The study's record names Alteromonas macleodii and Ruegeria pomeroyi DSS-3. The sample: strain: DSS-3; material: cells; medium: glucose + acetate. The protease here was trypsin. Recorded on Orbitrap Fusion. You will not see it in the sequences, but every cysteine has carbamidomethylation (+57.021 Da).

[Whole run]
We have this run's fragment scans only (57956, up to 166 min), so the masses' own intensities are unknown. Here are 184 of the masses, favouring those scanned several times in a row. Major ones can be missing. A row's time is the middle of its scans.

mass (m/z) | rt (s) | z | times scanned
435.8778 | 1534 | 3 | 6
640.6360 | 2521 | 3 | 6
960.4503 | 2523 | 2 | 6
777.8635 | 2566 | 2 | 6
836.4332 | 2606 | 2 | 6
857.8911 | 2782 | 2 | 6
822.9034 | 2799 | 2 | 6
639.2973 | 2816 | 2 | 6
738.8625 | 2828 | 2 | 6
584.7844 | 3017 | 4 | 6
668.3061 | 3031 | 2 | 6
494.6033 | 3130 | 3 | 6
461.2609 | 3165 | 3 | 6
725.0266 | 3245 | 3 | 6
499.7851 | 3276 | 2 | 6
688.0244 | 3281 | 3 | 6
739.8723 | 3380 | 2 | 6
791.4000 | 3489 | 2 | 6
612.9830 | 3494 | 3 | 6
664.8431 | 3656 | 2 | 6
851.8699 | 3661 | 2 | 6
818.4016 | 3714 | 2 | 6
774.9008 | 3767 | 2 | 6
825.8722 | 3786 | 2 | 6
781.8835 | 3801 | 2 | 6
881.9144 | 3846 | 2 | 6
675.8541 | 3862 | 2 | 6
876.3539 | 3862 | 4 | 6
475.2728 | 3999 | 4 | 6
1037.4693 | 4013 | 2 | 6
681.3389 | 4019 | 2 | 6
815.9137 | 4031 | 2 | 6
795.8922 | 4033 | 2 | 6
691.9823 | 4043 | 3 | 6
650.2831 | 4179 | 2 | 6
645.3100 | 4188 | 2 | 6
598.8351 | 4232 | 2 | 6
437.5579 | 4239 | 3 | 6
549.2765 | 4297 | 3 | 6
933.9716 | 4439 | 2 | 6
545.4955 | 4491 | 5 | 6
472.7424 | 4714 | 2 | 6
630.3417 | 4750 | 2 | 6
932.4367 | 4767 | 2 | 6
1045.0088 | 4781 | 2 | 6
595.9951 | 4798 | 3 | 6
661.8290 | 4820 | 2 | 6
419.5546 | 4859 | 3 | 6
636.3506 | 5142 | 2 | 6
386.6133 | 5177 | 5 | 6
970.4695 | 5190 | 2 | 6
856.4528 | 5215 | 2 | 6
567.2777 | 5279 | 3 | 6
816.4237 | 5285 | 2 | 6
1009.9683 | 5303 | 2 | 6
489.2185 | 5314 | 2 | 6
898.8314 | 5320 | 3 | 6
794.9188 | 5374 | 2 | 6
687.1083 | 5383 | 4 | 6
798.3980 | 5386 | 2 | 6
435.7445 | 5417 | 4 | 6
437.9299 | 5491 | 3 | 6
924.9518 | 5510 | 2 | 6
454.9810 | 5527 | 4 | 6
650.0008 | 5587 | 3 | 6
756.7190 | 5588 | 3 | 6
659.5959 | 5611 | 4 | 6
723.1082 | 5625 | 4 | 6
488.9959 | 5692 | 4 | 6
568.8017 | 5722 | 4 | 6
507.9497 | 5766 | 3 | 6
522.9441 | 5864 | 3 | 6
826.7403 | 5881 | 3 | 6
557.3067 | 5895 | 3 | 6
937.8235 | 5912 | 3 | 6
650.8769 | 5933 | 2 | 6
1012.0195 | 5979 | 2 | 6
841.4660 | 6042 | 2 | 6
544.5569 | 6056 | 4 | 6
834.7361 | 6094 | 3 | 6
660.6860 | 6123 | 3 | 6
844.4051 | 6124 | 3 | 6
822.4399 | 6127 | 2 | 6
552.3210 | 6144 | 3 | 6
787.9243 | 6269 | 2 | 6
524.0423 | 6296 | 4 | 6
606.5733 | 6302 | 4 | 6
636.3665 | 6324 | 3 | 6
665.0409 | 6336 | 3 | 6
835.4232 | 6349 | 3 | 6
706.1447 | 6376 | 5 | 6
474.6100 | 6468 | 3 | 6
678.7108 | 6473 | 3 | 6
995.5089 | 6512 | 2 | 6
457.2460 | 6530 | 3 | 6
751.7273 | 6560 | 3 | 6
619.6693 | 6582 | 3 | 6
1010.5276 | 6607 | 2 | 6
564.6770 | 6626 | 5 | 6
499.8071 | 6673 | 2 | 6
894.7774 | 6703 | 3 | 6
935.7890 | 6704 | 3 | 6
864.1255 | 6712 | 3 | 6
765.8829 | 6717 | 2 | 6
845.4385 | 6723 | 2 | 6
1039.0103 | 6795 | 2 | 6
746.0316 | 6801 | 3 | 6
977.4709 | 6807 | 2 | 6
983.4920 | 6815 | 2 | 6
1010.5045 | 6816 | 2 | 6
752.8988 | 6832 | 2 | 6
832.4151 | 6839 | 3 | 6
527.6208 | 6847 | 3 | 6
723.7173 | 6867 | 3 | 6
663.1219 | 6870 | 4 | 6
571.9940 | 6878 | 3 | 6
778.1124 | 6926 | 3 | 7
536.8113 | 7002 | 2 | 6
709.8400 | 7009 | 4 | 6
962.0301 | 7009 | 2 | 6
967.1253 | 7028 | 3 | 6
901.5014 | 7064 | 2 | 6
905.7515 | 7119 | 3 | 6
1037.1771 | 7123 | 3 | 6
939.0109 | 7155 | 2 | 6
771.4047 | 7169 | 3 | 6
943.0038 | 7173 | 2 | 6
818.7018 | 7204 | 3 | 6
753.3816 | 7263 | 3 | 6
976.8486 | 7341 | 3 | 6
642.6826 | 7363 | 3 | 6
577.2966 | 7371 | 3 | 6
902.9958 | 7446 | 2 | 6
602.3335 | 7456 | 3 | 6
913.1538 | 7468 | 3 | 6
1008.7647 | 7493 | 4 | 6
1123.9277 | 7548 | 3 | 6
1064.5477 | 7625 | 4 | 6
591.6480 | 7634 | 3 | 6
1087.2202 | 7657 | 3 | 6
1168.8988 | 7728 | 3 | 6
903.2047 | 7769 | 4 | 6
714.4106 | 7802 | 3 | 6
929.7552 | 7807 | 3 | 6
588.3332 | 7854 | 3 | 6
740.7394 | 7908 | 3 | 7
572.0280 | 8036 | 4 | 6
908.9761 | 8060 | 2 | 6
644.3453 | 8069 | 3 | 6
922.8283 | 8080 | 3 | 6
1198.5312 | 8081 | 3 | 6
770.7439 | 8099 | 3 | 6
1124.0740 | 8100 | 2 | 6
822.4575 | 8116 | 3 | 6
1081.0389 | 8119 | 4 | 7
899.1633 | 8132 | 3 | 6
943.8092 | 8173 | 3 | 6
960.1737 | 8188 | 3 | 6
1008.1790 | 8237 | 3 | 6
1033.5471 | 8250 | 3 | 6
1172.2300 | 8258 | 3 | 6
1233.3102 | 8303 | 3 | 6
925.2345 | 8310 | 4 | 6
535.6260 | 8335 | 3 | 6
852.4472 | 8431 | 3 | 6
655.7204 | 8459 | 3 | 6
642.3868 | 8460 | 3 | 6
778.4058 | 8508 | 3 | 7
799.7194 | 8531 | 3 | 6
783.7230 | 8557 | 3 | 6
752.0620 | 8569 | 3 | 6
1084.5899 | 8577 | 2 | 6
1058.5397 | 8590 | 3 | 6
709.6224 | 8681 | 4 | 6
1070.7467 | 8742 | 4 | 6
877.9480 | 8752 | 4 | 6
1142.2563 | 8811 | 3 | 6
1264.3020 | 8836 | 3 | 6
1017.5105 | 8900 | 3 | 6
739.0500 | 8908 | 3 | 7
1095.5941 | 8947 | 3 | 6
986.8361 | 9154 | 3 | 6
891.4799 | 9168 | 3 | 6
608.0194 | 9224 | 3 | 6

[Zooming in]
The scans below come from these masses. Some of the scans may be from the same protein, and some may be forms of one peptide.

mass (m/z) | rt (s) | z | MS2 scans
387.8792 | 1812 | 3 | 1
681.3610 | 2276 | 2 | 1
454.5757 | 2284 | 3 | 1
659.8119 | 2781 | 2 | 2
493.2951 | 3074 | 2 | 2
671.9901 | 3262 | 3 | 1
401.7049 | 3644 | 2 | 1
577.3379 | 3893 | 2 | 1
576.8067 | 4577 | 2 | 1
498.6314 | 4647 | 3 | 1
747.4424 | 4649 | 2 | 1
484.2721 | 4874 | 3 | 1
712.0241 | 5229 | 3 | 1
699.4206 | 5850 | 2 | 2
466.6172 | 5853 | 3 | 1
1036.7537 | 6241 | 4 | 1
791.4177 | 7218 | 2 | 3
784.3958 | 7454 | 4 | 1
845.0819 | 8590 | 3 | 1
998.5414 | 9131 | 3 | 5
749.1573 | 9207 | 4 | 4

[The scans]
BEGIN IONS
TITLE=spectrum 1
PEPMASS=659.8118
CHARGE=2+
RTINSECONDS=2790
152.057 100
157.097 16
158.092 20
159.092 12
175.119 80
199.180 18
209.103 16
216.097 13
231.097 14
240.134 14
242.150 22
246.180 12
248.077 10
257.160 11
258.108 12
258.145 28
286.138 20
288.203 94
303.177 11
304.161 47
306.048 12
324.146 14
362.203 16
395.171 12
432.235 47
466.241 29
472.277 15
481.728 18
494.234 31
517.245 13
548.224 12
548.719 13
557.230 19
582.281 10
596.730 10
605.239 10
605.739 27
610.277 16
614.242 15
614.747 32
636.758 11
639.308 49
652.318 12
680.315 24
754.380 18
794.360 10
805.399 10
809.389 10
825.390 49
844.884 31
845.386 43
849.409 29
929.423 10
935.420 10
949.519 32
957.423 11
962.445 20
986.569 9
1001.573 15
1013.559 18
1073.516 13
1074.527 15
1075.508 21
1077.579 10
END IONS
Best hit: VGEAHWGGYSQK (99%)
Protein: Acrylyl-CoA reductase AcuI (acuI, Q5LS56)
Peaks accounted for: b2 (157.10), immonium W (159.09), y2-H2O (257.16), int. GEA (258.11), a3 (258.15), b3 (286.14), y3 (362.20), a5 (466.24), y8(2+) (481.73), b5 (494.23), y9(2+) (517.25), y5 (582.28), y11(2+) (610.28), y6 (639.31), a6 (652.32), b6 (680.32), b8 (794.36), y7 (825.39), a9 (929.42), b9 (957.42), y8 (962.45)

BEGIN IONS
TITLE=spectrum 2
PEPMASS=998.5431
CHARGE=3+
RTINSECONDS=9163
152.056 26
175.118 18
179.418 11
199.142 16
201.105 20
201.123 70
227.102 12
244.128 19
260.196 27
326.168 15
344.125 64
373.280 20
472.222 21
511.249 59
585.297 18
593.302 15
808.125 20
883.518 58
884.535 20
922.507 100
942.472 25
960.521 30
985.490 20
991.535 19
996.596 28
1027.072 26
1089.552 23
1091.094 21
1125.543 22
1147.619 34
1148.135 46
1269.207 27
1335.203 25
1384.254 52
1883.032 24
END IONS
Best hit: DLPMDKLEAMIRPATLSDLPGLGADILK (90%)
Protein: Acrylyl-CoA reductase AcuI (acuI, Q5LS56)
Peaks accounted for: a2 (201.12), y2 (260.20), b3 (326.17), int. PMD (344.13), y3 (373.28), int. PMDK (472.22), int. PGLGAD (511.25), y9 (883.52), y10 (996.60), y21(2+) (1091.09), y22(2+) (1147.62), y24(2+) (1269.21)

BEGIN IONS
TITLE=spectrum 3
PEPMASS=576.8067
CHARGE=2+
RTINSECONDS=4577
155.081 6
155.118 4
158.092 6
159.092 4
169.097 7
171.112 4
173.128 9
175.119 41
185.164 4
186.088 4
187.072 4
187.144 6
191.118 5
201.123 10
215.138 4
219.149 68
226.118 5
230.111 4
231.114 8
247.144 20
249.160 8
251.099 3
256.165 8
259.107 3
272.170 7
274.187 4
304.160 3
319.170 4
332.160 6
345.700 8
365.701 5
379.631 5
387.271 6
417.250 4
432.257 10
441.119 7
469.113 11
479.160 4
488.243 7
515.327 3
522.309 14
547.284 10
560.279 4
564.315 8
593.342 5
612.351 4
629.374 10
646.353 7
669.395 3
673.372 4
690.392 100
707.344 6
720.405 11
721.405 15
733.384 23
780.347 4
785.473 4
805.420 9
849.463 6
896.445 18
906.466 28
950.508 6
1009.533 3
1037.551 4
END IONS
Best hit: FVTDPAYLAR (99%)
Protein: Transcriptional regulator, TetR family (SPO0576, Q5LVW9)
Peaks accounted for: y1-NH3 (158.09), int. PA (169.10), int. VT-CO (173.13), y1 (175.12), int. VT (201.12), a2 (219.15), b2 (247.14), int. PAY (332.16), y6(2+) (345.70), y5 (593.34), y6-NH3 (673.37), y6 (690.39), y7 (805.42), y8 (906.47)
Another precursor seems to contribute: AALYSVDISGR, charge 2, m/z 576.31; its peaks: b3 (256.17), y3 (319.17), y4 (432.26), y5 (547.28), y6 (646.35), y7 (733.38), y8 (896.45), y9 (1009.53)

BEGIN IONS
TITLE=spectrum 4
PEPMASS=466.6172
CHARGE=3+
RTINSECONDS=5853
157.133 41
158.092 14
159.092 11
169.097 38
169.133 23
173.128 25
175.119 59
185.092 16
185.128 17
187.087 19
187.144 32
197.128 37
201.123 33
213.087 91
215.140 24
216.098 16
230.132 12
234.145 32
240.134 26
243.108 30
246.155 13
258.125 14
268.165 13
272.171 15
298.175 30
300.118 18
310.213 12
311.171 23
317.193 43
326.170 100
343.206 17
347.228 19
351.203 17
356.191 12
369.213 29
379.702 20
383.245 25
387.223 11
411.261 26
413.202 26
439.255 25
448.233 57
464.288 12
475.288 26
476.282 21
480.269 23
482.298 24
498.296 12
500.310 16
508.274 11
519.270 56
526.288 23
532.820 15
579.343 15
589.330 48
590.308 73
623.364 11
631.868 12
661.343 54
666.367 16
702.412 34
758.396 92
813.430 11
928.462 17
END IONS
Best hit: ITLTAPVLNGALSK (99%)
Protein: 6-phosphogluconolactonase (pgl, Q5LRS8)
Peaks accounted for: a2 (187.14), b2-H2O (197.13), y4-NH3(2+) (201.12), b2 (215.14), y2 (234.15), int. NGA (243.11), int. APV (268.17), b3-H2O (310.21), y3 (347.23), int. LNGA (356.19), int. TAPV (369.21), int. TLTA (387.22), b4-H2O (411.26), y5 (475.29), y10-H2O(2+) (476.28), b5-H2O (482.30), b5 (500.31), b6-H2O (579.34), y6 (589.33), y7 (702.41)
Another precursor seems to contribute: LSPDLIPAAAMAAR, charge 3, m/z 466.26; its peaks: y1 (175.12), y2 (246.16), b3 (298.18), y3 (317.19), b4 (413.20), y4 (448.23), y5 (519.27), b5 (526.29), y6 (590.31), y7 (661.34), y8 (758.40)

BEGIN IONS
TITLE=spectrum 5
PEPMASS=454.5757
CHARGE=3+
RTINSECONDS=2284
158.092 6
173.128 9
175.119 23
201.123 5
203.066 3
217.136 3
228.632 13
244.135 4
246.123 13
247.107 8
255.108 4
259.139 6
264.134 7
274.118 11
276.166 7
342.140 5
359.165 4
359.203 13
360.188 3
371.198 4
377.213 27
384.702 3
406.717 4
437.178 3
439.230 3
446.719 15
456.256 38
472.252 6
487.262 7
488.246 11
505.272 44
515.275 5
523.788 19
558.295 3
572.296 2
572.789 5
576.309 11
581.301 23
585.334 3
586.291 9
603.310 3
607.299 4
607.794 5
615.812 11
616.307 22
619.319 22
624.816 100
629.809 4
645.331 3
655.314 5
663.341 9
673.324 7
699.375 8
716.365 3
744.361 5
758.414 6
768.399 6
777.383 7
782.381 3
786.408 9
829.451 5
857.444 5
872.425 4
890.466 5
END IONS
Best hit: LSDRLNSAQTTR (99%)
Protein: Exodeoxyribonuclease 7 large subunit (xseA, Q5LTR9)
Peaks accounted for: y1-NH3 (158.09), a2 (173.13), y1 (175.12), b2 (201.12), int. SD (203.07), y4-H2O(2+) (244.14), y2-NH3 (259.14), y2 (276.17), int. SDR (359.17), y3-H2O (359.20), y3-NH3 (360.19), y3 (377.21), b7-H2O(2+) (384.70), b4 (472.25), y4-H2O (487.26), y4-NH3 (488.25), y4 (505.27), y9-NH3(2+) (515.28), y9(2+) (523.79), y5-H2O (558.30), y10-H2O(2+) (572.30), y10-NH3(2+) (572.79), y5 (576.31), y10(2+) (581.30), b5 (585.33), y11-H2O(2+) (615.81), y11-NH3(2+) (616.31), y11(2+) (624.82), y6-H2O (645.33), y6 (663.34), b6 (699.38), a7 (758.41), b7-H2O (768.40), y7 (777.38), b7 (786.41), a8 (829.45), b8 (857.44), y8 (890.47)

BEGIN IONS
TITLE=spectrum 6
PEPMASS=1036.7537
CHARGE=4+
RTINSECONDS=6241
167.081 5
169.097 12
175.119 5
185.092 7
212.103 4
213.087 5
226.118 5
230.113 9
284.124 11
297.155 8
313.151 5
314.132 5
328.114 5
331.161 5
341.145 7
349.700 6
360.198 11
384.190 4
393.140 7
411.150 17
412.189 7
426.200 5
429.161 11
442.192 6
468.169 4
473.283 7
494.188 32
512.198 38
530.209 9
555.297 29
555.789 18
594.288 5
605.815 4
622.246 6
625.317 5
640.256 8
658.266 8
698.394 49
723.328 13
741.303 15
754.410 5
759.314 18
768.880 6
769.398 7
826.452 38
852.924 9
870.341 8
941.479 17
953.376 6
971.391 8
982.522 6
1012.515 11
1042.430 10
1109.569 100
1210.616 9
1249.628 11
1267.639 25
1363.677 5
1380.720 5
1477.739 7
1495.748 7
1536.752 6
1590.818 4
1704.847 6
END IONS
Best hit: unidentified

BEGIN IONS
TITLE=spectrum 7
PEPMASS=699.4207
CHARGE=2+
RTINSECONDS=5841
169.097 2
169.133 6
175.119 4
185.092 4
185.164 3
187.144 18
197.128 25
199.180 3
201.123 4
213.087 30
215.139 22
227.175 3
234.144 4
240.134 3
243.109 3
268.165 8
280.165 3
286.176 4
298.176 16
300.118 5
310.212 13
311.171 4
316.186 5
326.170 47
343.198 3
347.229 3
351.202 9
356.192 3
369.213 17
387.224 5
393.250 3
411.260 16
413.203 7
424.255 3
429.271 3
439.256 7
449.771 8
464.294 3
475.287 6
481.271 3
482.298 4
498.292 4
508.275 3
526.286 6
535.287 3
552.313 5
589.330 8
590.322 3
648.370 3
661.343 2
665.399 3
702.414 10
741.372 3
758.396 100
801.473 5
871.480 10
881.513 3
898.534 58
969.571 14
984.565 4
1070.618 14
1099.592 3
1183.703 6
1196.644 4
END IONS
The same neutral mass as scan 4, in a different charge state and at about the same time. Shared peaks include that scan's b2, y2, y3, y5, y6 and y7.
Best hit: ITLTAPVLNGALSK (99%)
Protein: 6-phosphogluconolactonase (pgl, Q5LRS8)
Peaks accounted for: a2 (187.14), b2-H2O (197.13), b2 (215.14), y2 (234.14), int. NGA (243.11), int. APV (268.17), int. LTA (286.18), b3-H2O (310.21), int. TLT (316.19), y7-NH3(2+) (343.20), y3 (347.23), int. LNGA (356.19), int. TAPV (369.21), int. TLTA (387.22), b4-H2O (411.26), int. PVLN (424.26), b4 (429.27), y9(2+) (449.77), y5 (475.29), b5-H2O (482.30), int. PVLNGA (552.31), y6 (589.33), y7 (702.41), y9-NH3 (881.51), y9 (898.53), y10 (969.57), y11 (1070.62), y12 (1183.70)
Another precursor seems to contribute: LSPDLIPAAAMAAR, charge 2, m/z 698.88; its peaks: y1 (175.12), b2 (201.12), b3 (298.18), b4 (413.20), b5 (526.29), y7 (661.34), y8 (758.40), y9 (871.48), y10 (984.57), y11 (1099.59), y12 (1196.64)

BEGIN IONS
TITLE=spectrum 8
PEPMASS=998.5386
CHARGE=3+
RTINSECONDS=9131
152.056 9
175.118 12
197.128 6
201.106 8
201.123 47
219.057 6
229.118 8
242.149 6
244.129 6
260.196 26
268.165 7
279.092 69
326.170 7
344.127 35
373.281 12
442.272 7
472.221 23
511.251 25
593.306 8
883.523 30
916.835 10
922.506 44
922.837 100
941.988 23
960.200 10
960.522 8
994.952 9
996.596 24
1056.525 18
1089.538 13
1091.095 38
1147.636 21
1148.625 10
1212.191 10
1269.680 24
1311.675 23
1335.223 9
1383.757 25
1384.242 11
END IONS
Same precursor as scan 2. Recurring here: that scan's b3, y2, y3, y9, y10, y21(2+) and y22(2+).
Best hit: DLPMDKLEAMIRPATLSDLPGLGADILK (90%)
Protein: Acrylyl-CoA reductase AcuI (acuI, Q5LS56)
Peaks accounted for: a2 (201.12), b2 (229.12), int. LGA (242.15), y2 (260.20), int. LPG (268.17), b3 (326.17), int. PMD (344.13), y3 (373.28), int. PMDK (472.22), int. PGLGAD (511.25), y9 (883.52), y26(3+) (922.51), y26(3+) 13C (922.84), b17(2+) (941.99), y27(3+) (960.20), y10 (996.60), y21(2+) (1091.10), y22(2+) (1147.64)

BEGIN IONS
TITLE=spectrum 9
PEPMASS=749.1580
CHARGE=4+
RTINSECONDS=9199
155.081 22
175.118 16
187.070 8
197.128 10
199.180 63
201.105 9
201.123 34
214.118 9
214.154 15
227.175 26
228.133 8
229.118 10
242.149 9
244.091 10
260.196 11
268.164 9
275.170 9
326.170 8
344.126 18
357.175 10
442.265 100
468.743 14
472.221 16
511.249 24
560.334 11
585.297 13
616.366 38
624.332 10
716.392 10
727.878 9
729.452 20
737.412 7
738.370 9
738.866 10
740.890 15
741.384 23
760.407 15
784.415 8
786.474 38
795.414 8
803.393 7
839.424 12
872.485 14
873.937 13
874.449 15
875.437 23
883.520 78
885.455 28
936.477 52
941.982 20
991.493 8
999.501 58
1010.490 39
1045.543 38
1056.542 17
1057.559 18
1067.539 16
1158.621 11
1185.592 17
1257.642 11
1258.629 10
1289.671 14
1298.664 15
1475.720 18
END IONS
The same neutral mass as scan 2, at another charge. The peaks in common include scan 2's b3, y2 and y9.
Best hit: DLPMDKLEAMIRPATLSDLPGLGADILK (90%)
Protein: Acrylyl-CoA reductase AcuI (acuI, Q5LS56)
Peaks accounted for: a2 (201.12), int. GLG (228.13), b2 (229.12), int. LGA (242.15), int. GAD (244.09), y2 (260.20), int. LPG (268.16), b3 (326.17), int. PMD (344.13), int. LGAD (357.18), y9(2+) (442.27), int. PMDK (472.22), int. PGLGAD (511.25), y6 (616.37), y7 (729.45), y8 (786.47), b7-H2O (795.41), b25(3+) (874.45), y9 (883.52), b17(2+) (941.98), b18(2+) (999.50), b11 (1257.64)

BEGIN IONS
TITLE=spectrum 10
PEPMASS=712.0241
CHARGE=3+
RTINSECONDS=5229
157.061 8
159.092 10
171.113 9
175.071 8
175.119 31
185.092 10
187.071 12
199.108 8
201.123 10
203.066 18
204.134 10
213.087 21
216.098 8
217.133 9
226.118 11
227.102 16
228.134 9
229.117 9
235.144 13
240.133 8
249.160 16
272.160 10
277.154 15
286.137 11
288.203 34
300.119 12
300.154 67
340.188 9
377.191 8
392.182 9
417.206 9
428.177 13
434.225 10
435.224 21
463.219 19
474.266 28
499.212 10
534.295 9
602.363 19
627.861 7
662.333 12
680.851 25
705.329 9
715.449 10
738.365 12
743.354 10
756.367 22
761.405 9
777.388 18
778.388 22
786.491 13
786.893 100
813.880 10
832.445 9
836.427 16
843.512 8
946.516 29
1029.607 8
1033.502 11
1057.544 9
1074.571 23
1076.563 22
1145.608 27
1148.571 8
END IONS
Best hit: ADLYVPDSQAQCALKGELR (99%)
Protein: Ornithine cyclodeaminase/mu-crystallin family protein (eutC, Q5LUB3)
Peaks accounted for: y1 (175.12), int. PD-CO (185.09), b2 (187.07), int. DL-CO (201.12), int. PD (213.09), int. SQ (216.10), int. DL (229.12), int. LY-CO (249.16), a3 (272.16), int. LY (277.15), y2 (288.20), int. PDS (300.12), b3 (300.15), int. DLY (392.18), int. PDSQ (428.18), a4 (435.22), b4 (463.22), y4 (474.27), int. PDSQA (499.21), y5 (602.36), y12(2+) (680.85), y6 (715.45), y13(2+) (738.37), y14(2+) (786.89), y15(2+) (836.43), y8 (946.52), y9-NH3 (1057.54), y9 (1074.57), y10 (1145.61)
Another precursor seems to contribute: SDSPEIVQKAPFAVEVTEGK, charge 3, m/z 711.03; its peaks: b2 (203.07), y2 (204.13), y4 (434.23), y6 (662.33), y7 (761.41), y8 (832.45), y10 (1076.56)

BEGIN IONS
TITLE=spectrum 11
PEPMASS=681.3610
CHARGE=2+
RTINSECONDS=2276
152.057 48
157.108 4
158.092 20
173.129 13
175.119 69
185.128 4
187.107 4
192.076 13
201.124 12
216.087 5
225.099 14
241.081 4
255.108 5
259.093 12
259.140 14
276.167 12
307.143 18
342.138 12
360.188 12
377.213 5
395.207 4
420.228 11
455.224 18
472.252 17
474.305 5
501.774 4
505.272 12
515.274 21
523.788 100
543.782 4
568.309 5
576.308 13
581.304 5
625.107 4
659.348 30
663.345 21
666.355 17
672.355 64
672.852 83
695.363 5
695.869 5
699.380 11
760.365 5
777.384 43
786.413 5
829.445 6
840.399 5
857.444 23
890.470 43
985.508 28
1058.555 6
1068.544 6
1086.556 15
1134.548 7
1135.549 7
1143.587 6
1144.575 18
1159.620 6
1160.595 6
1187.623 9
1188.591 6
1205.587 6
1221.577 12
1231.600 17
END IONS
Same neutral mass as scan 5, at another charge and at about the same time. Shared peaks include scan 5's y3, y4, y5, y6, y7, y8, y9(2+) and y10(2+).
Best hit: LSDRLNSAQTTR (99%)
Protein: Exodeoxyribonuclease 7 large subunit (xseA, Q5LTR9)
Peaks accounted for: y1-H2O (157.11), y1-NH3 (158.09), a2 (173.13), y1 (175.12), b2 (201.12), y2-NH3 (259.14), y2 (276.17), y3-NH3 (360.19), y3 (377.21), b8-H2O(2+) (420.23), b4-NH3 (455.22), b4 (472.25), y4 (505.27), y9-NH3(2+) (515.27), y9(2+) (523.79), b10(2+) (543.78), b5-NH3 (568.31), y5 (576.31), y10(2+) (581.30), y6 (663.35), precursor-H2O(2+) (672.36), precursor-NH3(2+) (672.85), b6 (699.38), y7-NH3 (760.37), y7 (777.38), b7 (786.41), b8 (857.44), y8 (890.47), b9 (985.51), a10 (1058.56), b10-H2O (1068.54), b10 (1086.56), y10-H2O (1143.59), y10-NH3 (1144.58), y11-NH3 (1231.60)

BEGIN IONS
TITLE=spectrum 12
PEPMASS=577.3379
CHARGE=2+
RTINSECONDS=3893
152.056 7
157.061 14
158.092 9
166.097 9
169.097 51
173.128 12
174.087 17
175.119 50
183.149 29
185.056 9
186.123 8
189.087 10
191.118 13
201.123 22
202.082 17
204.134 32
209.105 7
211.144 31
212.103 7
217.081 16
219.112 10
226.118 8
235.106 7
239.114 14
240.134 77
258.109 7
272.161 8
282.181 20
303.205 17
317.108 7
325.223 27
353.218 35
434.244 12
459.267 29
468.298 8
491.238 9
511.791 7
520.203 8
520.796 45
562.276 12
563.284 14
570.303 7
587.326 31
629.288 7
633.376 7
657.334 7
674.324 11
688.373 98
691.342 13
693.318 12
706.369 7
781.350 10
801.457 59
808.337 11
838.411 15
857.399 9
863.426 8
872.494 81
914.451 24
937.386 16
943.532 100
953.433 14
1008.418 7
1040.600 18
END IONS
Best hit: LPAALTQGVQR (99%)
Protein: Exodeoxyribonuclease 7 large subunit (xseA, Q5LTR9)
Peaks accounted for: y1-NH3 (158.09), int. PA (169.10), y1 (175.12), a2 (183.15), b2 (211.14), int. PAA (240.13), b3 (282.18), a4 (325.22), b4 (353.22), y4 (459.27), y10-H2O(2+) (511.79), y10(2+) (520.80), y5-NH3 (570.30), y5 (587.33), y6 (688.37), y7 (801.46), y8 (872.49), y9 (943.53)
Another precursor seems to contribute: NSDFQEMVGK, charge 2, m/z 577.76; its peaks: b2 (202.08), y2 (204.13), y3 (303.21), b3 (317.11), y4 (434.24), y5 (563.28), y6 (691.34), y7 (838.41), y8 (953.43)

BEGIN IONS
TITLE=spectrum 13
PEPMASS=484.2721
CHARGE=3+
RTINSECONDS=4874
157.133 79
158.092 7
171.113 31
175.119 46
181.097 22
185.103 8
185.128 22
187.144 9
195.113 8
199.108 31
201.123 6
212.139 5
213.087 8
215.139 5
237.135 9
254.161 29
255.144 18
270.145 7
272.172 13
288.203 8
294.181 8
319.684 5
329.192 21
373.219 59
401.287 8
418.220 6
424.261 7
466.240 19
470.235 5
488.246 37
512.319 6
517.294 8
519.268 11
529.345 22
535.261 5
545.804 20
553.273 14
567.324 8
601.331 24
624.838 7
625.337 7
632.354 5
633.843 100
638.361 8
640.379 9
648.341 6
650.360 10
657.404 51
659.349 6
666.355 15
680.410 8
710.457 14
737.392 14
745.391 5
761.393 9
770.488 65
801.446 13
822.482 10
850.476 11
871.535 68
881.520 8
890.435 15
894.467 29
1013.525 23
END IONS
Best hit: ALPRPDSLLDTPR (99%)
Protein: Exodeoxyribonuclease 7 large subunit (xseA, Q5LTR9)
Peaks accounted for: a2 (157.13), y1-NH3 (158.09), y1 (175.12), b2 (185.13), int. SL (201.12), int. PD (213.09), y2-H2O (254.16), y2-NH3 (255.14), y2 (272.17), y3 (373.22), int. PRPD (466.24), y4-H2O (470.24), y4 (488.25), int. PRPDS (553.27), y5 (601.33), y11-H2O(2+) (624.84), y11-H2O(2+) 13C (625.34), b6-H2O (632.35), y11(2+) (633.84), b6 (650.36), int. PRPDSL (666.36), b7 (737.39), y7 (801.45), a8 (822.48), b8 (850.48), y9 (1013.53)
Another precursor seems to contribute: PTIQQLIR, charge 2, m/z 484.80; its peaks: b2 (199.11), y2 (288.20), y3 (401.29), y4 (529.35), y5 (657.40), y6 (770.49), y7 (871.54)

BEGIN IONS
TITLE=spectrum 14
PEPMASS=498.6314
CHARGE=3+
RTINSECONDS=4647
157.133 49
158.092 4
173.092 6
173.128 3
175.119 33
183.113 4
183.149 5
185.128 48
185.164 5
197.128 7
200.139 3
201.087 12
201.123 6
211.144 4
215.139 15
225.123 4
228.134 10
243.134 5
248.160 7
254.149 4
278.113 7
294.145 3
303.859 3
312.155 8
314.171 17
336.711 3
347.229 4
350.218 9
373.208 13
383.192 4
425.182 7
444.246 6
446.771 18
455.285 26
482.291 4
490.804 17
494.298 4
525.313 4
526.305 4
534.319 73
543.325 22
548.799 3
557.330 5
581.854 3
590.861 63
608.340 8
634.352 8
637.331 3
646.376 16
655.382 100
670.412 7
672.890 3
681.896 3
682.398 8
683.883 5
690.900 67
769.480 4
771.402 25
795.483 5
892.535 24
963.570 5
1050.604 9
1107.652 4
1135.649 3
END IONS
Best hit: LAELSAPLRPASLR (99%)
Protein: Exodeoxyribonuclease 7 large subunit (xseA, Q5LTR9)
Peaks accounted for: a2 (157.13), y1-NH3 (158.09), int. AE-CO (173.09), int. LS-CO (173.13), y1 (175.12), int. LS-H2O (183.11), int. PL-CO (183.15), b2 (185.13), int. AE (201.09), int. LS (201.12), int. PL (211.14), int. EL-CO (215.14), int. EL-H2O (225.12), int. EL (243.13), b3 (314.17), y6(2+) (350.22), y8-NH3(2+) (446.77), y8(2+) (455.29), y9-NH3(2+) (482.29), y9(2+) (490.80), y5-H2O (525.31), y10(2+) (534.32), y5 (543.33), y11-H2O(2+) (581.85), y11(2+) (590.86), y12-H2O(2+) (646.38), y12(2+) (655.38), y13-H2O(2+) (681.90), y6-NH3 (682.40), y13(2+) (690.90), y7-NH3 (795.48), y8-NH3 (892.54), y9-NH3 (963.57), y10-NH3 (1050.60)

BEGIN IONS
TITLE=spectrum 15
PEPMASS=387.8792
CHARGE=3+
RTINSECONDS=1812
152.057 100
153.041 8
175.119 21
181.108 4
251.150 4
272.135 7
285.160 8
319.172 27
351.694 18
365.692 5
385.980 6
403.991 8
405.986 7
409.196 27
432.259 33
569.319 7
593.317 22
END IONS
Best hit: RDHLAHLGSR (99%)
Protein: Exodeoxyribonuclease 7 large subunit (xseA, Q5LTR9)
Peaks accounted for: y1 (175.12), int. HL (251.15), b2 (272.14), y5(2+) (285.16), y3 (319.17), b6(2+) (365.69), b3 (409.20), y4 (432.26), y5 (569.32), b5 (593.32)

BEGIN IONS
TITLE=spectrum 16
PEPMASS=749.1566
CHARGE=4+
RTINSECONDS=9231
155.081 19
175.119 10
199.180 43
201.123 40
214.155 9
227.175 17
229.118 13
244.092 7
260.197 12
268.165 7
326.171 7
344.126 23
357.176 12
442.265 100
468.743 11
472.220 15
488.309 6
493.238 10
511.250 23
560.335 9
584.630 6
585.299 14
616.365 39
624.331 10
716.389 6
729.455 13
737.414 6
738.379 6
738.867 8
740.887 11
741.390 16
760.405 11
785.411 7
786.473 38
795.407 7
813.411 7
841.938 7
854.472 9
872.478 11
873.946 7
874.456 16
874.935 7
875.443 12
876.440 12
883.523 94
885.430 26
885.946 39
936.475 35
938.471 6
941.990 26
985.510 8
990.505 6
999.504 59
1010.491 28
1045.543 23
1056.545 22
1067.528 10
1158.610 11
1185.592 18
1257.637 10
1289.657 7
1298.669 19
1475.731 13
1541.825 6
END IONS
Same neutral mass as scan 8, at another charge, but 2 min later. Recurring here: that scan's b2, b3, b17(2+), y2 and y9.
Best hit: DLPMDKLEAMIRPATLSDLPGLGADILK (99%)
Protein: Acrylyl-CoA reductase AcuI (acuI, Q5LS56)
Peaks accounted for: int. PG (155.08), int. IL-CO (199.18), a2 (201.12), int. IL (227.18), b2 (229.12), int. GAD (244.09), y2 (260.20), int. LPG (268.17), b3 (326.17), int. PMD (344.13), int. LGAD (357.18), y9(2+) (442.27), int. PMDK (472.22), y4 (488.31), int. PGLGAD (511.25), y6 (616.37), y7 (729.46), y8 (786.47), b7-H2O (795.41), b7 (813.41), b15(2+) (841.94), b25(3+) (874.46), y9 (883.52), b17(2+) (941.99), b18-H2O(2+) (990.51), b18(2+) (999.50), b11 (1257.64)

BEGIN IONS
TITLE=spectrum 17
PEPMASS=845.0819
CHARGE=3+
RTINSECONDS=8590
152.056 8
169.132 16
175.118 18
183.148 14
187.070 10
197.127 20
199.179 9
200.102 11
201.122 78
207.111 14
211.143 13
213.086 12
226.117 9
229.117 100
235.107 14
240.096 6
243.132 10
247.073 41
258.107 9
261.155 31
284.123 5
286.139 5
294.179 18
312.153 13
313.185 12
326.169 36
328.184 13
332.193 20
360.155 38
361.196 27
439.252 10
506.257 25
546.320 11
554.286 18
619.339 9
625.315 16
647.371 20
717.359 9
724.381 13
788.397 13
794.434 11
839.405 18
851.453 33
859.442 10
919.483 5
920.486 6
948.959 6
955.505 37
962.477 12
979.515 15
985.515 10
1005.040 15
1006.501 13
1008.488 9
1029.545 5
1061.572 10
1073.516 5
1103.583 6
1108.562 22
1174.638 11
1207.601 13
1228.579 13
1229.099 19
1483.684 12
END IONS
Best hit: DLVPLDLDAVDCVEQGFTTLAGGK (90%)
Protein: Ornithine cyclodeaminase/mu-crystallin family protein (eutC, Q5LUB3)
Peaks accounted for: a2 (201.12), b2 (229.12), y3 (261.16), int. DAV (286.14), int. PLD (326.17), b3 (328.18), y4 (332.19), int. PLDL (439.25), y6 (546.32), int. PLDLDA (625.32), y7 (647.37), y8 (794.43), precursor-NH3(3+) (839.41), y9 (851.45), y10-NH3 (962.48), y10 (979.52), y11 (1108.56)
Another precursor seems to contribute: MDLIAQLEAEQIAALGKDIPDFK, charge 3, m/z 843.78; its peaks: b2 (247.07), y2 (294.18), b3 (360.16), y4 (506.26), y5 (619.34), y8 (919.48), y11 (1174.64)

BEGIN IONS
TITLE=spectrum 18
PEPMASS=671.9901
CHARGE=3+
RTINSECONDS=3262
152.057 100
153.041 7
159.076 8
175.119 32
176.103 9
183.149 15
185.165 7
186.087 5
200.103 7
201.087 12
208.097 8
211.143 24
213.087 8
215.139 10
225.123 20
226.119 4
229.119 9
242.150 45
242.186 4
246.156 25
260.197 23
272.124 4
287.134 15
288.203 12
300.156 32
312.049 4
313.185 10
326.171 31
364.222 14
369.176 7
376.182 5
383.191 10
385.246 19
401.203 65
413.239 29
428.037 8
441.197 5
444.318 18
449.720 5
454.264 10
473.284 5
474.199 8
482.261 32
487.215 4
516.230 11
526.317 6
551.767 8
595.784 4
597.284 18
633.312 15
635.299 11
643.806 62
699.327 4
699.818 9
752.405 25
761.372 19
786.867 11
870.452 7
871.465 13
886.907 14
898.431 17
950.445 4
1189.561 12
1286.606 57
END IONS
Best hit: LQAETGQPSGFHQCGQLR (99%)
Protein: Aminomethyl transferase family protein (SPO0544, Q5LW00)
Peaks accounted for: y1 (175.12), b2-NH3 (225.12), b2 (242.15), int. TGQ (287.13), y2 (288.20), b3 (313.19), y7(2+) (449.72), y4 (473.28), y9(2+) (551.77), y5 (633.31), y11-NH3(2+) (635.30), y11(2+) (643.81), y12-NH3(2+) (699.33), y6 (761.37), y14(2+) (786.87), y16(2+) (886.91), y7 (898.43), y10 (1189.56), y11 (1286.61)

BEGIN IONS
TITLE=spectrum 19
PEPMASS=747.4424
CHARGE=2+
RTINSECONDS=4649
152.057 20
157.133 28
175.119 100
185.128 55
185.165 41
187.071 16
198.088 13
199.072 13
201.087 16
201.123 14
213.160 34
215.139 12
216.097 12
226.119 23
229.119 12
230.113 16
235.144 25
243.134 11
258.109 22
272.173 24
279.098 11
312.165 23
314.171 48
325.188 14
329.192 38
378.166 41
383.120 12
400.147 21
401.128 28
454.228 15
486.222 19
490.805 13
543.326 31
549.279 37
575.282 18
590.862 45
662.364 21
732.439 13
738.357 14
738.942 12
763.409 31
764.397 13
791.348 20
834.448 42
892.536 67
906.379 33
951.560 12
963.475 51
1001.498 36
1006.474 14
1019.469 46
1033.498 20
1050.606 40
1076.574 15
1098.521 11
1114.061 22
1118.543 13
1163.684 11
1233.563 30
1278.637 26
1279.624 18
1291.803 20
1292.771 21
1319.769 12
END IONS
The same neutral mass as scan 14, in a different charge state and at about the same time. Recurring here: that scan's b2, b3, y1, y5, y9(2+) and y11(2+).
Best hit: LAELSAPLRPASLR (90%)
Protein: Exodeoxyribonuclease 7 large subunit (xseA, Q5LTR9)
Peaks accounted for: a2 (157.13), y1 (175.12), b2 (185.13), b3 (314.17), y9(2+) (490.81), y5 (543.33), y11(2+) (590.86), y8-NH3 (892.54), b9 (951.56), y10-NH3 (1050.61), y11-NH3 (1163.68), b13 (1319.77)
Another precursor seems to contribute: QSSDIEATLGYPGR, charge 2, m/z 747.36; its peaks: b2 (216.10), y3 (329.19), y5 (549.28), y6 (662.36), y7 (763.41), y8 (834.45), y10 (1076.57), y12 (1278.64)

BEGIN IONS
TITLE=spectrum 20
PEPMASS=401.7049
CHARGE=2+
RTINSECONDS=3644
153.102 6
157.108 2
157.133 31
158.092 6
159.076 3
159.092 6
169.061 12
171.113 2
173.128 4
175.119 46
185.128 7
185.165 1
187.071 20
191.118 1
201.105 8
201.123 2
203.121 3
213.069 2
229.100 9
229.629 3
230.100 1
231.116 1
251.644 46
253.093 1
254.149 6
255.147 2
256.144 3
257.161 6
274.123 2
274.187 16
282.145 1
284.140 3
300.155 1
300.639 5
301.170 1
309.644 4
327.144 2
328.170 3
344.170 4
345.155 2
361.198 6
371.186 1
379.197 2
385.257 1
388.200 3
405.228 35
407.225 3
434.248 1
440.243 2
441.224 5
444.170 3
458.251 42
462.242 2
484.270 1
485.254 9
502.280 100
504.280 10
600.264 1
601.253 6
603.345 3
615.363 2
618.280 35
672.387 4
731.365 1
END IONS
Best hit: ADLDNVR (35%); or ADIDNVR (35%)
Protein: DUF1254 domain-containing protein (KBY27_22510, A0A9Q3WSV5), if the peptide is right
Peaks accounted for, taking the likeliest candidate: y1-H2O (157.11), y1-NH3 (158.09), a2 (159.08), b2-H2O (169.06), y1 (175.12), b2 (187.07), y2-NH3 (257.16), y2 (274.19), b3-H2O (282.15), b3 (300.16), y6 (731.37)
Another precursor seems to contribute: EGLPMVR, charge 2, m/z 401.22; its peaks: y3 (405.23), y4 (502.28), y5 (615.36), y6 (672.39)

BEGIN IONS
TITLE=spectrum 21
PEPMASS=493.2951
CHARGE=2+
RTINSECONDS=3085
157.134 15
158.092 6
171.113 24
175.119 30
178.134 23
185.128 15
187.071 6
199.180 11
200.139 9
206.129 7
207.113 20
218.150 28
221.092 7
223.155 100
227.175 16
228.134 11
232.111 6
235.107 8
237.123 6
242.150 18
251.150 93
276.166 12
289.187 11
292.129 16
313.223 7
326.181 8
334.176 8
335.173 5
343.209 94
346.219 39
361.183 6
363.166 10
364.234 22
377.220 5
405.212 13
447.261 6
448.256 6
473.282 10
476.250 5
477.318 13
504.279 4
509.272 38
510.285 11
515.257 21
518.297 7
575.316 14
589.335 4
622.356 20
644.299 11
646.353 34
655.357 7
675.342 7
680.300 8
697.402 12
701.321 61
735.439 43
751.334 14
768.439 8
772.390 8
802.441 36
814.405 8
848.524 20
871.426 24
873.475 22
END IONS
Best hit: HLIIYGAAK (99%)
Protein: 6-phosphogluconolactonase (pgl, Q5LRS8)
Peaks accounted for: y2-H2O (200.14), y2 (218.15), a2 (223.16), b2 (251.15), y3 (289.19), int. YGA (292.13), int. IYG (334.18), int. YGAA (363.17), b3 (364.23), int. IYGA (405.21), int. IIYG (447.26), b4 (477.32), y5 (509.27), y6 (622.36), b6 (697.40), y7 (735.44), b7 (768.44), y8 (848.52)
Another precursor seems to contribute: LGLGEGDPAR, charge 2, m/z 492.76; its peaks: b2 (171.11), y1 (175.12), y3 (343.21), y5 (515.26), y6 (644.30), y7 (701.32), y8 (814.41), y9 (871.43)

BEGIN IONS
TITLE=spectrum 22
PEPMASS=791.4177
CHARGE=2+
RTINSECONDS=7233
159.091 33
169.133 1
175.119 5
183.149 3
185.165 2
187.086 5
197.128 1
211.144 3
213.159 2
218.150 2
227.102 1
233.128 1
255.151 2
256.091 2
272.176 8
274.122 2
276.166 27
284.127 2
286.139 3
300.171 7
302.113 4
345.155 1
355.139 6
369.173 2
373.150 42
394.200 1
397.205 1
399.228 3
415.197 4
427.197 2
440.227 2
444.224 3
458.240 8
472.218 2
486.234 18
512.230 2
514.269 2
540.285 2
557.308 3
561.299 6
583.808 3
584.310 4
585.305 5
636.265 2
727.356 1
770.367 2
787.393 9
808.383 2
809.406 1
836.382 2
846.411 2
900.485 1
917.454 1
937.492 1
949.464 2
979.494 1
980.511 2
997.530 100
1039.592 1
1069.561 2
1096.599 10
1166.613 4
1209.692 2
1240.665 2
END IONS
Best hit: ADWLVPLPEGLDTR (99%)
Protein: Acrylyl-CoA reductase AcuI (acuI, Q5LS56)
Peaks accounted for: immonium W (159.09), int. VP-CO (169.13), y1 (175.12), int. PL-CO (183.15), int. LV-CO (185.17), int. VP (197.13), int. PL (211.14), int. LV (213.16), int. PE (227.10), int. WL-CO (272.18), y2 (276.17), int. GLD (286.14), int. WL (300.17), int. DW (302.11), a3 (345.16), b3-H2O (355.14), b3 (373.15), y7(2+) (394.20), int. LPEG (397.21), int. DWL (415.20), a4 (458.24), b4 (486.23), int. DWLV (514.27), y10-NH3(2+) (540.29), a5 (557.31), y5 (561.30), b5 (585.31), y7-NH3 (770.37), y7 (787.39), y8 (900.49), y9-NH3 (980.51), y9 (997.53), y10 (1096.60), y11 (1209.69)

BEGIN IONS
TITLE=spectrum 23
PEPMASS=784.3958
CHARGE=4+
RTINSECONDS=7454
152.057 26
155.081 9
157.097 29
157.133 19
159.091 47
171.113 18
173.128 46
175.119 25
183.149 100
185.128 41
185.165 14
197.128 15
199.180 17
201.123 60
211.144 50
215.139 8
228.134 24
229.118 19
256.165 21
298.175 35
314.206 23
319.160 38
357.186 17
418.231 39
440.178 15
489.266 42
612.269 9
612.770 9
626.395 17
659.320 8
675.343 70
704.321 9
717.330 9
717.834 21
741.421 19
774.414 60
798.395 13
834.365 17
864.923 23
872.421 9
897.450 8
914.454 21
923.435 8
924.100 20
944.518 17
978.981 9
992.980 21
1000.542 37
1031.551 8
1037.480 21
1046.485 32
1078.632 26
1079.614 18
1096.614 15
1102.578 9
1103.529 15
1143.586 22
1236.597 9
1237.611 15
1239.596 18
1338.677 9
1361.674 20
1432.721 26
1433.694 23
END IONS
Best hit: unassigned
A peptide near this m/z would explain some peaks: GVPISPFDGHGQPYHIAGSDASGIVWAVGDK, charge 4, m/z 784.39; its peaks: b2 (157.10), y3 (319.16), y4 (418.23), y5 (489.27), y6 (675.34), y7 (774.41), y9 (944.52), y10 (1031.55), y14 (1361.67)

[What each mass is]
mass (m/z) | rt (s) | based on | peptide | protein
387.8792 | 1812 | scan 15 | RDHLAHLGSR | xseA
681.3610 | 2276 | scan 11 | LSDRLNSAQTTR | xseA
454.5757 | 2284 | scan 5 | LSDRLNSAQTTR | xseA
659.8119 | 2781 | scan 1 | VGEAHWGGYSQK | acuI
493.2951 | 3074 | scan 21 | HLIIYGAAK | pgl
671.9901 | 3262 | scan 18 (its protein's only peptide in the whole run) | LQAETGQPSGFHQCGQLR | Aminomethyl transferase family protein (Q5LW00) (rests on one peptide)
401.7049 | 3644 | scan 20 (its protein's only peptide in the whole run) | ADLDNVR (only a guess) | DUF1254 domain-containing protein (A0A9Q3WSV5), if the peptide is right (rests on one peptide)
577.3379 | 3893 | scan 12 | LPAALTQGVQR | xseA
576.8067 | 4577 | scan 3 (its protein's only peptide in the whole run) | FVTDPAYLAR | Transcriptional regulator, TetR family (Q5LVW9) (rests on one peptide)
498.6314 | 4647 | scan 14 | LAELSAPLRPASLR | xseA
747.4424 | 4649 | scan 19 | LAELSAPLRPASLR | xseA
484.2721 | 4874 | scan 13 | ALPRPDSLLDTPR | xseA
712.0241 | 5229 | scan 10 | ADLYVPDSQAQCALKGELR | eutC
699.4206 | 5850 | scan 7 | ITLTAPVLNGALSK | pgl
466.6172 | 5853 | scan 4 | ITLTAPVLNGALSK | pgl
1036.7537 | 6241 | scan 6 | no label | -
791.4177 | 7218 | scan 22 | ADWLVPLPEGLDTR | acuI
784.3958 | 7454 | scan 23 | no label | -
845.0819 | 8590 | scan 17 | DLVPLDLDAVDCVEQGFTTLAGGK | eutC
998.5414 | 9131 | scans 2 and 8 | DLPMDKLEAMIRPATLSDLPGLGADILK | acuI
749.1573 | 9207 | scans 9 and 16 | DLPMDKLEAMIRPATLSDLPGLGADILK | acuI

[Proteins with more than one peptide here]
- Scans 1, 2, 8, 9, 16 and 22: 3 peptides of Acrylyl-CoA reductase AcuI (acuI, Q5LS56). These scans cover residues 93-104, 109-122 and 290-317 of its 330 residues.
- Scans 4, 7 and 21: 2 peptides of 6-phosphogluconolactonase (pgl, Q5LRS8). These scans cover residues 171-193 of its 223 residues.
- Scans 5, 11, 12, 13, 14, 15 and 19: 5 peptides of Exodeoxyribonuclease 7 large subunit (xseA, Q5LTR9). These scans cover residues 301-313, 323-333, 338-351, 358-367 and 387-398 of its 482 residues.
- Scans 10 and 17: 2 peptides of Ornithine cyclodeaminase/mu-crystallin family protein (eutC, Q5LUB3). These scans cover residues 28-51 and 258-276 of its 344 residues.